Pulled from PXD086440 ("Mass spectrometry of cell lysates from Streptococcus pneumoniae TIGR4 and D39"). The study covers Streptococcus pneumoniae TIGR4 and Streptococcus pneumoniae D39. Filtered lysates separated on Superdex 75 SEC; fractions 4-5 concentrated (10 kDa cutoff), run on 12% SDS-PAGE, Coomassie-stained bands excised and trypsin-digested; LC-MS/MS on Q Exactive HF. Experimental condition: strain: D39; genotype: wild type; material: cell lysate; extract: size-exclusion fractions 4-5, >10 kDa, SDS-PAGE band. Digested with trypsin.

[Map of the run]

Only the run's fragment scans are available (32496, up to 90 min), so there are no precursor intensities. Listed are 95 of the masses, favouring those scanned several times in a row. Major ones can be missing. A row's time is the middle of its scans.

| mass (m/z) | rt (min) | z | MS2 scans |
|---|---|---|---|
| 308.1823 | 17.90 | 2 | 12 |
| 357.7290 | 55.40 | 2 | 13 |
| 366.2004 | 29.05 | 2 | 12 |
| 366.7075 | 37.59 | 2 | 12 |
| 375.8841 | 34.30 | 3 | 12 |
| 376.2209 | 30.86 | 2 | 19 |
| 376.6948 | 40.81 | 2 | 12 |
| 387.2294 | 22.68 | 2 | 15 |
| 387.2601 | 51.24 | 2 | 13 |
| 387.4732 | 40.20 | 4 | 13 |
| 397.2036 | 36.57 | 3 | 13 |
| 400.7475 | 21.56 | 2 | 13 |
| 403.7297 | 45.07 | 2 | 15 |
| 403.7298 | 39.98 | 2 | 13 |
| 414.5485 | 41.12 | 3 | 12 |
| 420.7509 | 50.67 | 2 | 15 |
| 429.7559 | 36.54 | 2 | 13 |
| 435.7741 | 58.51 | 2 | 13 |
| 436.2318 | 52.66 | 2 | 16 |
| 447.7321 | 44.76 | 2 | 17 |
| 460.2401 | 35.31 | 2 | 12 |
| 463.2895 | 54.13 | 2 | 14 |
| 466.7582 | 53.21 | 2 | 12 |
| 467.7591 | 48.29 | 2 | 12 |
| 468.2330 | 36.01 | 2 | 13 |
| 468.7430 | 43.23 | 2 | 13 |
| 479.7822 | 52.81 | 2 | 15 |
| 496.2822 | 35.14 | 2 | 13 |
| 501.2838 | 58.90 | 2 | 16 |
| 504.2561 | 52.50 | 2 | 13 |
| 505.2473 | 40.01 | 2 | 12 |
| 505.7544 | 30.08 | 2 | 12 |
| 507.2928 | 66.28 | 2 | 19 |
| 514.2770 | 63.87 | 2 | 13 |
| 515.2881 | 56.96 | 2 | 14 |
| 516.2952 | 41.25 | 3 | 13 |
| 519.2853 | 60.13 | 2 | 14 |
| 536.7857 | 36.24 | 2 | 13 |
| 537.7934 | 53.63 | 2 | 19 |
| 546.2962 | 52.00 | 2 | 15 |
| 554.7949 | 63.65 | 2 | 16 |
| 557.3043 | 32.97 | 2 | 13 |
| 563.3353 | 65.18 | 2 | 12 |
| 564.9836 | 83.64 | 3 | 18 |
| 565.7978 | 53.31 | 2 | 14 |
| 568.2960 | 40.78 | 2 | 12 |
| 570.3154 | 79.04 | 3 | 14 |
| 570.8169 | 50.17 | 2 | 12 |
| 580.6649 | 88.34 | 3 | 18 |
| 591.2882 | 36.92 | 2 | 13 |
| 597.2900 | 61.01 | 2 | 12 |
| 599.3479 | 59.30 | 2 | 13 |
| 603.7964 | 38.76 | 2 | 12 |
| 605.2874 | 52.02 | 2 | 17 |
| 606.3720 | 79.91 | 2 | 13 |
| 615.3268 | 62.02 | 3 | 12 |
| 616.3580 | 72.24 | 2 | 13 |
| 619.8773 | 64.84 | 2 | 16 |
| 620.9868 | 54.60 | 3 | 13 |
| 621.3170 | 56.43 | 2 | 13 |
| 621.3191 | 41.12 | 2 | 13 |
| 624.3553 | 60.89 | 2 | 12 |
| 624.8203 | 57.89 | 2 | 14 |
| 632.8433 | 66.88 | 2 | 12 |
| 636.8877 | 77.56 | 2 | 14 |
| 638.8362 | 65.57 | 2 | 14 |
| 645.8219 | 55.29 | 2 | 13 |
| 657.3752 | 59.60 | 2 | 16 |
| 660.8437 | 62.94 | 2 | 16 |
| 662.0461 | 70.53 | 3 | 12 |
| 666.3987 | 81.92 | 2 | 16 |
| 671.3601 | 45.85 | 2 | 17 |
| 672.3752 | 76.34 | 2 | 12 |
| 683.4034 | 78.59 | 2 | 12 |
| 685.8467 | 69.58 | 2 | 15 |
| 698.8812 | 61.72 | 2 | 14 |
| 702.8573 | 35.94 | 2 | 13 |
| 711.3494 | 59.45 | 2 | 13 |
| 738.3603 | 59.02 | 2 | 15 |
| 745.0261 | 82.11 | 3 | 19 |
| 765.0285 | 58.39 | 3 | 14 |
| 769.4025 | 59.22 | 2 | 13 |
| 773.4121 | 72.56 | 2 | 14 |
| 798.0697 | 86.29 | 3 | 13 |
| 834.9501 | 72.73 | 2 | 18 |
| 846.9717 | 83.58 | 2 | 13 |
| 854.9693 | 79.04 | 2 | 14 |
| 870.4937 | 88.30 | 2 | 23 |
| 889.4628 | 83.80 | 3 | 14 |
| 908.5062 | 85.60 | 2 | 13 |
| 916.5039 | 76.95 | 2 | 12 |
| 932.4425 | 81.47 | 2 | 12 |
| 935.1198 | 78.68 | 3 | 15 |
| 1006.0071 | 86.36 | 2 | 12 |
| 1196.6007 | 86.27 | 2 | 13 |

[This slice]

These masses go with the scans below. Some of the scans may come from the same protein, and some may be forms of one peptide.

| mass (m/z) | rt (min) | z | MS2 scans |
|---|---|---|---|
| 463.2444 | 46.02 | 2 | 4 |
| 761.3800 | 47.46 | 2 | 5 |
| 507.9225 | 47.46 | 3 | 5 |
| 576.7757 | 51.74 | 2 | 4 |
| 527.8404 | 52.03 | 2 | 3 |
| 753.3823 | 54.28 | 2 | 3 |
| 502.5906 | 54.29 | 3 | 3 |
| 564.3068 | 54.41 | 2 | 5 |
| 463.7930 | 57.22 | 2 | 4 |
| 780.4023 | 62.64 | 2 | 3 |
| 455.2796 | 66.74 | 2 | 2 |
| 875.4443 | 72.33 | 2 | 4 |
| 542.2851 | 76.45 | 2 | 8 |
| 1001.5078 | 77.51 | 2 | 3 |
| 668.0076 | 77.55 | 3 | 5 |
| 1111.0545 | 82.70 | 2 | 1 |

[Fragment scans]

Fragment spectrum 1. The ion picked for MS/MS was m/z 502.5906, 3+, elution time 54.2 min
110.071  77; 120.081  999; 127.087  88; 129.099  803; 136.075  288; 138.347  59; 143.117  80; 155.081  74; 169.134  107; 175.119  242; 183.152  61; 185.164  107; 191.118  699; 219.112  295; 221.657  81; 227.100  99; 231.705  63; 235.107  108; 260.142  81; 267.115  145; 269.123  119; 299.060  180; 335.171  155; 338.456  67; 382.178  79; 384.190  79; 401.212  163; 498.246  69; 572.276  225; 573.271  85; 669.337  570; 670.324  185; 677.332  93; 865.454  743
Top hit: AFYMKPVPGNPER (0.99)
Source protein: Asparagine--tRNA ligase (asnS, Q97PR0)
Peak assignments: 120.081 (imm(F)), 127.087 (int(PG-CO)), 136.075 (imm(Y)), 155.081 (int(PG)), 175.119 (y1+), 191.118 (a2+), 219.112 (b2+), 260.142 (int(MK)), 269.123 (int(PGN)), 335.171 (y6++), 382.178 (b3+), 384.190 (y3-NH3+), 401.212 (y3+), 572.276 (y5+), 669.337 (y6+), 865.454 (y8+)

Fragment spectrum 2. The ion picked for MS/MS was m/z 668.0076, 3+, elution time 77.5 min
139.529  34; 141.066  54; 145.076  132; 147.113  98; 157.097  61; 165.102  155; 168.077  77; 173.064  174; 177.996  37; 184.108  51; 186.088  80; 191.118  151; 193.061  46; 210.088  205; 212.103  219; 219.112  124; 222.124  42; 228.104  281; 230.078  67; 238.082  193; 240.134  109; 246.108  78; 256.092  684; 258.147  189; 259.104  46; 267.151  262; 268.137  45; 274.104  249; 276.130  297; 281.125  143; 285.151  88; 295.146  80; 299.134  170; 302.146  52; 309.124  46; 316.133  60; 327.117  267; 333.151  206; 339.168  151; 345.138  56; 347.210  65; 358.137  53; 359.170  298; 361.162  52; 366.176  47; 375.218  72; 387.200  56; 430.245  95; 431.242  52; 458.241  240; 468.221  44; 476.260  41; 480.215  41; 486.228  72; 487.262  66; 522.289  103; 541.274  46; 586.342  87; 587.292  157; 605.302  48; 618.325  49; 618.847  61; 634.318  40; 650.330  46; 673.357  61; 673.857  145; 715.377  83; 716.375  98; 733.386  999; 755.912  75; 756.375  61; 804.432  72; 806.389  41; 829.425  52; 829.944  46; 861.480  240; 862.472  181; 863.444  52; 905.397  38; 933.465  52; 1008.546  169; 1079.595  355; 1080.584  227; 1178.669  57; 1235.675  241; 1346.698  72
Top hit: DGTAFFQGVAFKPNFVEK (0.99)
Source protein: Asparagine--tRNA ligase (asnS, Q97PR0)
Peak assignments: 147.113 (y1+), 246.108 (a3+), 256.092 (b3-H2O+), 258.147 (y2-H2O+), 274.104 (b3+), 345.138 (b4+), 359.170 (int(PNF)), 375.218 (y3+), 431.242 (y7++), 458.241 (int(PNFV)), 487.262 (int(FKPN)), 522.289 (y4+), 618.325 (y5-H2O+), 673.357 (y12-H2O++), 673.857 (y12-NH3++), 715.377 (y6-H2O+), 716.375 (y6-NH3+), 733.386 (y6+), 755.912 (y13++), 829.425 (y14++), 861.480 (y7+), 905.397 (b9-H2O+), 1008.546 (y8+), 1079.595 (y9+), 1178.669 (y10+), 1235.675 (y11+), 1346.698 (y12-NH3+)

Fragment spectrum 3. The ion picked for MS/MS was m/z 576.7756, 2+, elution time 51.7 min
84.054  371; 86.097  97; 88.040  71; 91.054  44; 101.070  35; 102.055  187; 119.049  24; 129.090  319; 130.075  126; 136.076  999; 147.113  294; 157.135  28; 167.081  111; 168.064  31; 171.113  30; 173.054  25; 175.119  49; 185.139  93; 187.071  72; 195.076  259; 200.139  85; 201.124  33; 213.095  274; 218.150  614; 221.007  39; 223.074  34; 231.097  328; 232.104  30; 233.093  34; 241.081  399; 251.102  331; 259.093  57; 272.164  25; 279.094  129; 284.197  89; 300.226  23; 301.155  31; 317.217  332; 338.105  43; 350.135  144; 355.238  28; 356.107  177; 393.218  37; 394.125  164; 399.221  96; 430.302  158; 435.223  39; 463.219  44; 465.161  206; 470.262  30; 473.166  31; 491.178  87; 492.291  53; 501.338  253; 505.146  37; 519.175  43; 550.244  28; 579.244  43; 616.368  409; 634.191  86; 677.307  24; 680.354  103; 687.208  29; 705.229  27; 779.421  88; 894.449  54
Top hit: EEDYDALVAK (0.99)
Source protein: Asparagine--tRNA ligase (asnS, Q97PR0)
Peak assignments: 86.097 (imm(L/I)), 88.040 (imm(D)), 102.055 (a1+), 136.076 (imm(Y)), 147.113 (y1+), 171.113 (int(VA)), 187.071 (int(DA)), 200.139 (y2-H2O+), 201.124 (y2-NH3+), 218.150 (y2+), 231.097 (a2+), 241.081 (b2-H2O+), 259.093 (b2+), 284.197 (int(ALV)), 317.217 (y3+), 350.135 (int(YDA)), 356.107 (b3-H2O+), 394.125 (int(DYD)), 399.221 (int(DALV)), 430.302 (y4+), 463.219 (int(YDAL)), 465.161 (int(DYDA)), 501.338 (y5+), 519.175 (b4-H2O+), 616.368 (y6+), 634.191 (b5-H2O+), 705.229 (b6-H2O+), 779.421 (y7+), 894.449 (y8+)

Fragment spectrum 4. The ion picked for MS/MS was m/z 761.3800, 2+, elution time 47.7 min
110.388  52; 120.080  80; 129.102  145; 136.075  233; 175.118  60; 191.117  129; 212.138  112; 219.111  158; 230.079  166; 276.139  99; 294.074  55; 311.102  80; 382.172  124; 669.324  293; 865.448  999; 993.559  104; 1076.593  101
Compared with scan 1, this peptide measures about 16.00 Da heavier. Recurring here: that scan's b2+, b3+, y1+, y6+ and y8+.
Top hit: AFYM[+15.9949]KPVPGNPER (0.99)
Source protein: Asparagine--tRNA ligase (asnS, Q97PR0)
Peak assignments: 120.080 (imm(F)), 136.075 (imm(Y)), 175.118 (y1+), 191.117 (a2+), 219.111 (b2+), 311.102 (int(YM[+15.9949])), 382.172 (b3+), 669.324 (y6+), 865.448 (y8+), 993.559 (y9+)

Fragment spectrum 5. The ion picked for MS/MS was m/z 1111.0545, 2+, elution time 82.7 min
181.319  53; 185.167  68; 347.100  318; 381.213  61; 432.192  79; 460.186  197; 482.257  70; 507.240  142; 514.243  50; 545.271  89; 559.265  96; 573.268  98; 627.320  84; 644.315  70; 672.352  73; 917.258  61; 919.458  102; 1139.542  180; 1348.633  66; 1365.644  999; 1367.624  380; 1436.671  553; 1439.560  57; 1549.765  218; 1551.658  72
Top hit: VLC[+57.0215]ADLLAPEGYGEIIGGSMR (0.90)
Source protein: Asparagine--tRNA ligase (asnS, Q97PR0)
Peak assignments: 185.167 (a2+), 347.100 (int(C[+57.0215]AD)), 460.186 (int(LC[+57.0215]AD)), 507.240 (y5+), 559.265 (b5+), 919.458 (y9+), 1139.542 (y11+), 1348.633 (y13-NH3+), 1365.644 (y13+), 1436.671 (y14+), 1549.765 (y15+)

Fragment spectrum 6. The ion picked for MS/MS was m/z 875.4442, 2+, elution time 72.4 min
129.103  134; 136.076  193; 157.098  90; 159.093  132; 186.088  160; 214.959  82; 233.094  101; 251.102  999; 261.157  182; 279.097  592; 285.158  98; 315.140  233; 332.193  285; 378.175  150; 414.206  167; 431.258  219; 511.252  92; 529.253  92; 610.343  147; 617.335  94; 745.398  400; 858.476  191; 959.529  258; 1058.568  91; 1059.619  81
Top hit: DYVGQEVTIGAWVANK (0.99)
Source protein: Asparagine--tRNA ligase (asnS, Q97PR0)
Peak assignments: 129.103 (y1-H2O+), 136.076 (imm(Y)), 157.098 (int(VG)), 159.093 (imm(W)), 186.088 (int(GQ)), 251.102 (a2+), 261.157 (y2+), 279.097 (b2+), 285.158 (int(VGQ)), 332.193 (y3+), 431.258 (y4+), 617.335 (y5+), 745.398 (y7+), 858.476 (y8+), 959.529 (y9+)

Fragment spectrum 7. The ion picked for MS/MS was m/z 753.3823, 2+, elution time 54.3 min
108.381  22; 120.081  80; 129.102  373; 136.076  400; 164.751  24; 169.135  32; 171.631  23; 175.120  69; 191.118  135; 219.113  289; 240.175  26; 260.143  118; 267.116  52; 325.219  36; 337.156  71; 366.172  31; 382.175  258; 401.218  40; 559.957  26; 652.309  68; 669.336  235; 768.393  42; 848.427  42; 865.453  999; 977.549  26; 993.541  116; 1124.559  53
Same neutral mass as scan 1, in a different charge state and at about the same time. Recurring here: scan 1's b2+, b3+, y1+, y3+, y6+ and y8+.
Top hit: AFYMKPVPGNPER (0.99)
Source protein: Asparagine--tRNA ligase (asnS, Q97PR0)
Peak assignments: 120.081 (imm(F)), 136.076 (imm(Y)), 175.120 (y1+), 191.118 (a2+), 219.113 (b2+), 260.143 (int(MK)), 382.175 (b3+), 401.218 (y3+), 652.309 (y6-NH3+), 669.336 (y6+), 768.393 (y7+), 848.427 (y8-NH3+), 865.453 (y8+), 993.541 (y9+)

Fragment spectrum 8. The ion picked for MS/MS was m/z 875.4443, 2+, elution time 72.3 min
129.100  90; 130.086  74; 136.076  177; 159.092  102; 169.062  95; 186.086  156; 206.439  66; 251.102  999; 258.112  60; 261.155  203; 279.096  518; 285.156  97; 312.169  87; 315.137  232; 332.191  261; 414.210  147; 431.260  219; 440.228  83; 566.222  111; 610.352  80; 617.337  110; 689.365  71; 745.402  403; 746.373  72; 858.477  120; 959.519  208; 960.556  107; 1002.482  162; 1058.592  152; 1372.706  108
The same precursor as scan 6 and at about the same time. The peaks in common include scan 6's b2+, y2+, y3+, y4+, y5+, y7+, y8+ and y9+.
Top hit: DYVGQEVTIGAWVANK (0.99)
Source protein: Asparagine--tRNA ligase (asnS, Q97PR0)
Peak assignments: 129.100 (y1-H2O+), 130.086 (y1-NH3+), 136.076 (imm(Y)), 159.092 (imm(W)), 186.086 (int(GQ)), 251.102 (a2+), 261.155 (y2+), 279.096 (b2+), 285.156 (int(VGQ)), 332.191 (y3+), 414.210 (int(GAWV)), 431.260 (y4+), 617.337 (y5+), 745.402 (y7+), 858.477 (y8+), 959.519 (y9+), 1058.592 (y10+), 1372.706 (y13+)

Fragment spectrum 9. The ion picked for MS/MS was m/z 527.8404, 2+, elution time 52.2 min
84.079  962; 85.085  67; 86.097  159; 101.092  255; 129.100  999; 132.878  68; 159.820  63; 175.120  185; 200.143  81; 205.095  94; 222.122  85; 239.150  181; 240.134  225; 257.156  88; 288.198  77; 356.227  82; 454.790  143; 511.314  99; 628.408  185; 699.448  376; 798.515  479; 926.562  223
Top hit: KQVAVLQIR (0.99)
Source protein: Asparagine--tRNA ligase (asnS, Q97PR0)
Peak assignments: 84.079 (imm(K-NH3)), 86.097 (imm(L/I)), 175.120 (y1+), 239.150 (b2-H2O+), 240.134 (b2-NH3+), 257.156 (b2+), 288.198 (y2+), 356.227 (b3+), 628.408 (y5+), 699.448 (y6+), 798.515 (y7+), 926.562 (y8+)

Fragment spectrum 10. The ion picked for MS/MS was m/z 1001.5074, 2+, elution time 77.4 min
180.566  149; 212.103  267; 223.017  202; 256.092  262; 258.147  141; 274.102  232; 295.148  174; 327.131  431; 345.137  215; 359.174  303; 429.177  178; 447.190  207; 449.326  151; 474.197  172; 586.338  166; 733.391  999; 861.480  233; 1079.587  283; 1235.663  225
The same neutral mass as scan 2, in a different charge state and at about the same time. Shared peaks include that scan's b3+, b4+, y6+, y7+, y9+ and y11+.
Top hit: DGTAFFQGVAFKPNFVEK (0.90)
Source protein: Asparagine--tRNA ligase (asnS, Q97PR0)
Peak assignments: 212.103 (int(PN)), 256.092 (b3-H2O+), 258.147 (y2-H2O+), 274.102 (b3+), 327.131 (b4-H2O+), 345.137 (b4+), 474.197 (b5-H2O+), 733.391 (y6+), 861.480 (y7+), 1079.587 (y9+), 1235.663 (y11+)

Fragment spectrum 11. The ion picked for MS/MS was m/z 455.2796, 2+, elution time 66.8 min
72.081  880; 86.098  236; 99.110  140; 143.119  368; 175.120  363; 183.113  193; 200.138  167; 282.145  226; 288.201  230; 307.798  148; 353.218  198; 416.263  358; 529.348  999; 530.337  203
Top hit: [-17.0265]-QVAVLQIR (0.99)
Source protein: Asparagine--tRNA ligase (asnS, Q97PR0)
Peak assignments: 72.081 (imm(V)), 86.098 (imm(L/I)), 175.120 (y1+), 183.113 (a2+), 282.145 (b3+), 288.201 (y2+), 416.263 (y3+), 529.348 (y4+)

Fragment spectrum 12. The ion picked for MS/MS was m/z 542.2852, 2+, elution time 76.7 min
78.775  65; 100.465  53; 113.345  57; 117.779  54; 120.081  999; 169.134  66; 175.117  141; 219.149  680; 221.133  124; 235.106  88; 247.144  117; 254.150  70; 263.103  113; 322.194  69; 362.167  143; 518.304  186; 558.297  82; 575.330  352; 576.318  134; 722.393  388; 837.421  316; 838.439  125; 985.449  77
Top hit: VFDFGPVFR (0.99)
Source protein: Asparagine--tRNA ligase (asnS, Q97PR0)
Peak assignments: 120.081 (imm(F)), 175.117 (y1+), 219.149 (a2+), 235.106 (int(FD-CO)), 247.144 (b2+), 254.150 (int(GPV)), 263.103 (int(FD)), 322.194 (y2+), 362.167 (b3+), 518.304 (y4+), 558.297 (y5-NH3+), 575.330 (y5+), 722.393 (y6+), 837.421 (y7+)

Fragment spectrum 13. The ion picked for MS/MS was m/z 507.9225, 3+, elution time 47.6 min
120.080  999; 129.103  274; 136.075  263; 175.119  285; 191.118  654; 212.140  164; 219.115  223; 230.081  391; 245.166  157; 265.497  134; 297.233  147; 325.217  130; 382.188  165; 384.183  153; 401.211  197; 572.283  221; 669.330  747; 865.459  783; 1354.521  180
Same neutral mass as scan 4, at another charge and at about the same time. Shared peaks include scan 4's b2+, y1+, y6+ and y8+.
Top hit: AFYM[+15.9949]KPVPGNPER (0.99)
Source protein: Asparagine--tRNA ligase (asnS, Q97PR0)
Peak assignments: 120.080 (imm(F)), 136.075 (imm(Y)), 175.119 (y1+), 191.118 (a2+), 219.115 (b2+), 384.183 (y3-NH3+), 401.211 (y3+), 572.283 (y5+), 669.330 (y6+), 865.459 (y8+)

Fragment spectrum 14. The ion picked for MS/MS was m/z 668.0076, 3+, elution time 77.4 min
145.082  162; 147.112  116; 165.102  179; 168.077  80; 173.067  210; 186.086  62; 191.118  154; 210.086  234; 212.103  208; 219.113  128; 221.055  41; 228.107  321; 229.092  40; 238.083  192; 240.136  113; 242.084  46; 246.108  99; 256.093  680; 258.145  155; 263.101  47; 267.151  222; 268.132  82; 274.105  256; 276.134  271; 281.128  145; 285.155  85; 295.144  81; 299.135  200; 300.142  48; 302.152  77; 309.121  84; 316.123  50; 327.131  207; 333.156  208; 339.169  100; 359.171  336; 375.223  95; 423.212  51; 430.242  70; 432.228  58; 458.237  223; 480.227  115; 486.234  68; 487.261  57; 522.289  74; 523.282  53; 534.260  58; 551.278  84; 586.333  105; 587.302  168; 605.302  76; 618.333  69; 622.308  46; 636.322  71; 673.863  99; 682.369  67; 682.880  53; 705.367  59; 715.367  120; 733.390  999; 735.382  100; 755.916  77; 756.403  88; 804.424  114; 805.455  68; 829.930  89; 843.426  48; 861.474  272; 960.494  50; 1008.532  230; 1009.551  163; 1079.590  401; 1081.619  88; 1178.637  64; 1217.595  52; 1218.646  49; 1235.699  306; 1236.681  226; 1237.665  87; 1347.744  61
Same precursor as scan 2 and at about the same time. Shared peaks include that scan's y3+, y4+, y6+, y7+, y8+, y9+, y11+ and y13++.
Top hit: DGTAFFQGVAFKPNFVEK (0.99)
Source protein: Asparagine--tRNA ligase (asnS, Q97PR0)
Peak assignments: 147.112 (y1+), 246.108 (a3+), 256.093 (b3-H2O+), 258.145 (y2-H2O+), 274.105 (b3+), 285.155 (int(QGV)), 327.131 (b4-H2O+), 333.156 (int(FQG)), 359.171 (int(PNF)), 375.223 (y3+), 458.237 (int(PNFV)), 487.261 (int(FKPN)), 522.289 (y4+), 618.333 (y11++), 673.863 (y12-NH3++), 682.369 (y12++), 715.367 (y6-H2O+), 733.390 (y6+), 755.916 (y13++), 861.474 (y7+), 1008.532 (y8+), 1079.590 (y9+), 1178.637 (y10+), 1218.646 (y11-NH3+), 1235.699 (y11+)

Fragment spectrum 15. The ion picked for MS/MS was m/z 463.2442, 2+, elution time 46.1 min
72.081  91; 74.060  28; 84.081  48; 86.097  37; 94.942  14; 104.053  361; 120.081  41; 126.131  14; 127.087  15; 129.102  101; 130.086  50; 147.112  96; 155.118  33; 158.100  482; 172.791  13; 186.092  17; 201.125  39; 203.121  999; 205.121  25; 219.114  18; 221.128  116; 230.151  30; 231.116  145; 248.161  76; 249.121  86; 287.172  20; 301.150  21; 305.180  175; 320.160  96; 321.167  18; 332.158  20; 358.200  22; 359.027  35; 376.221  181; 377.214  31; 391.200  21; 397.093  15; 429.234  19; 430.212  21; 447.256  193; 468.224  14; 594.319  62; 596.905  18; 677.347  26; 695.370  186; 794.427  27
Top hit: MVTFAAGTK (0.99)
Source protein: Asparagine--tRNA ligase (asnS, Q97PR0)
Peak assignments: 72.081 (imm(V)), 74.060 (imm(T)), 84.081 (imm(K-NH3)), 104.053 (imm(M)), 120.081 (imm(F)), 129.102 (y1-H2O+), 130.086 (y1-NH3+), 147.112 (y1+), 203.121 (a2+), 221.128 (int(TF-CO)), 230.151 (y2-H2O+), 231.116 (b2+), 248.161 (y2+), 249.121 (int(TF)), 287.172 (y3-H2O+), 301.150 (int(AAGT)), 305.180 (y3+), 320.160 (int(TFA)), 332.158 (b3+), 376.221 (y4+), 447.256 (y5+), 594.319 (y6+), 695.370 (y7+), 794.427 (y8+)

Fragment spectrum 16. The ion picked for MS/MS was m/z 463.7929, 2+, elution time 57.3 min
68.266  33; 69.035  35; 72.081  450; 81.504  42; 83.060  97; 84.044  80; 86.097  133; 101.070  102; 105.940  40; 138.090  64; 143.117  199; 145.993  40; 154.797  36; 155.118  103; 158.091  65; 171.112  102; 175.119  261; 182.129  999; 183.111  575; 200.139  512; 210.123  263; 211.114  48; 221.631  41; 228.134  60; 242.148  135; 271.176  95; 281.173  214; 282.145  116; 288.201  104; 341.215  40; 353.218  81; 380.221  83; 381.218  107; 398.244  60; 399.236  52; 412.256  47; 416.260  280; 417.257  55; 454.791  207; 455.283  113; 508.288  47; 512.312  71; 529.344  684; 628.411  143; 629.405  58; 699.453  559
Against scan 11, the neutral mass is about 17.03 Da heavier. Shared peaks include that scan's y1+, y2+, y3+ and y4+.
Top hit: QVAVLQIR (0.99)
Source protein: Asparagine--tRNA ligase (asnS, Q97PR0)
Peak assignments: 72.081 (imm(V)), 84.044 (imm(Q-NH3)), 86.097 (imm(L/I)), 101.070 (a1+), 143.117 (int(VA-CO)), 158.091 (y1-NH3+), 171.112 (int(VA)), 175.119 (y1+), 200.139 (a2+), 210.123 (b2-H2O+), 228.134 (b2+), 242.148 (int(LQ)), 271.176 (a3+), 282.145 (b3-NH3+), 288.201 (y2+), 341.215 (int(VLQ)), 381.218 (b4-NH3+), 398.244 (b4+), 399.236 (y3-NH3+), 412.256 (int(AVLQ)), 416.260 (y3+), 454.791 (p-H2O++), 455.283 (p-NH3++), 512.312 (y4-NH3+), 529.344 (y4+), 628.411 (y5+), 699.453 (y6+)

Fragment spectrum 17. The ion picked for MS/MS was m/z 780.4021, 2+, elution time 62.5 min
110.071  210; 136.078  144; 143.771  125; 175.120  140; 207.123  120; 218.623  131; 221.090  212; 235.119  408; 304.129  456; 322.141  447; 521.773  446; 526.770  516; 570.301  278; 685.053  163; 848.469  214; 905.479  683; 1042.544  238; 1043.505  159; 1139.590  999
Top hit: YGTVPHGGFGIGIER (0.99)
Source protein: Asparagine--tRNA ligase (asnS, Q97PR0)
Peak assignments: 110.071 (imm(H)), 136.078 (imm(Y)), 175.120 (y1+), 207.123 (int(PH-CO)), 221.090 (b2+), 235.119 (int(PH)), 304.129 (b3-H2O+), 322.141 (b3+), 521.773 (y10++), 570.301 (y11++), 848.469 (y8+), 905.479 (y9+), 1042.544 (y10+), 1139.590 (y11+)

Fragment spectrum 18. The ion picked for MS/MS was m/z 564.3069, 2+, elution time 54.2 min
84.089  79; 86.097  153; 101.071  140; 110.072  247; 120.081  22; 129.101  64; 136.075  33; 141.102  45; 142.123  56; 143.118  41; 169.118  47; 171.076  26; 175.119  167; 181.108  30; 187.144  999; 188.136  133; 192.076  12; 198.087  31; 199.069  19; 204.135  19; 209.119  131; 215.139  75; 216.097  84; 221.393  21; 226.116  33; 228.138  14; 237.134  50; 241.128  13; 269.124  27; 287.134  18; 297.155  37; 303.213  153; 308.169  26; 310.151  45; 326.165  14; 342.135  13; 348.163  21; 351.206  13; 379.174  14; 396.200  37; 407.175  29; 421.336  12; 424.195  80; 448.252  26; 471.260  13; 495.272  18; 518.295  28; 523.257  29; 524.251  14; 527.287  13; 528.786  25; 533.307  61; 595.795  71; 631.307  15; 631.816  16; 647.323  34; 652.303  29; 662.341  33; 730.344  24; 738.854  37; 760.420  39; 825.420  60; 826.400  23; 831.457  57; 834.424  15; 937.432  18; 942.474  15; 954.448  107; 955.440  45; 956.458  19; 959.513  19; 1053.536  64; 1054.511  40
Top hit: APQALETLER (0.90)
Source protein: Asparagine--tRNA ligase (asnS, Q97PR0)
Peak assignments: 86.097 (imm(L/I)), 101.071 (imm(Q)), 141.102 (a2+), 175.119 (y1+), 287.134 (y2-NH3+), 297.155 (b3+), 471.260 (y8-H2O++), 518.295 (y4+), 528.786 (y9++), 760.420 (y6+), 831.457 (y7+), 959.513 (y8+)

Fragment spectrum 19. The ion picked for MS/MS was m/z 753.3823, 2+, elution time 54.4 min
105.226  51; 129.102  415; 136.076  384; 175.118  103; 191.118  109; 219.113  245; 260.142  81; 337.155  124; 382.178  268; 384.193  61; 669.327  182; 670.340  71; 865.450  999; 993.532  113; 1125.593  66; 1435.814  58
The same precursor as scan 7 and at about the same time. Shared peaks include scan 7's b2+, b3+, y1+, y6+, y8+ and y9+.
Top hit: AFYMKPVPGNPER (0.99)
Source protein: Asparagine--tRNA ligase (asnS, Q97PR0)
Peak assignments: 136.076 (imm(Y)), 175.118 (y1+), 191.118 (a2+), 219.113 (b2+), 260.142 (int(MK)), 382.178 (b3+), 384.193 (y3-NH3+), 669.327 (y6+), 865.450 (y8+), 993.532 (y9+)

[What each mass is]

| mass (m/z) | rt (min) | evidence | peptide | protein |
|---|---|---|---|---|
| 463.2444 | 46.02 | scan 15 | MVTFAAGTK | asnS |
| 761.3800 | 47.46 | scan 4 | AFYM[+15.9949]KPVPGNPER | asnS |
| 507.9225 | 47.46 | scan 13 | AFYM[+15.9949]KPVPGNPER | asnS |
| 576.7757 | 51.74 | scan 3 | EEDYDALVAK | asnS |
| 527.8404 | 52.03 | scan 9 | KQVAVLQIR | asnS |
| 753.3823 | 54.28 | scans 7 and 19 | AFYMKPVPGNPER | asnS |
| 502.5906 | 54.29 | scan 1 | AFYMKPVPGNPER | asnS |
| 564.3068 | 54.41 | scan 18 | APQALETLER | asnS |
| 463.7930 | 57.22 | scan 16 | QVAVLQIR | asnS |
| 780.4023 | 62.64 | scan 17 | YGTVPHGGFGIGIER | asnS |
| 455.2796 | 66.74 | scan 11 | [-17.0265]-QVAVLQIR | asnS |
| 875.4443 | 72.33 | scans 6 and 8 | DYVGQEVTIGAWVANK | asnS |
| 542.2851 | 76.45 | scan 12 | VFDFGPVFR | asnS |
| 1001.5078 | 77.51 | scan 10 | DGTAFFQGVAFKPNFVEK | asnS |
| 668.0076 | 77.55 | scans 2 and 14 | DGTAFFQGVAFKPNFVEK | asnS |
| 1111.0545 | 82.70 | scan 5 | VLC[+57.0215]ADLLAPEGYGEIIGGSMR | asnS |

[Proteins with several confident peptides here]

- Scans 1, 2, 3, 4, 5, 6, 7, 8, 9, 10, 11, 12, 13, 14, 15, 16, 17, 18 and 19: 11 peptides of Asparagine--tRNA ligase (asnS, Q97PR0). These scans cover residues 12-27, 40-57, 135-143, 208-216, 263-272, 344-387 and 407-430 of its 447 residues.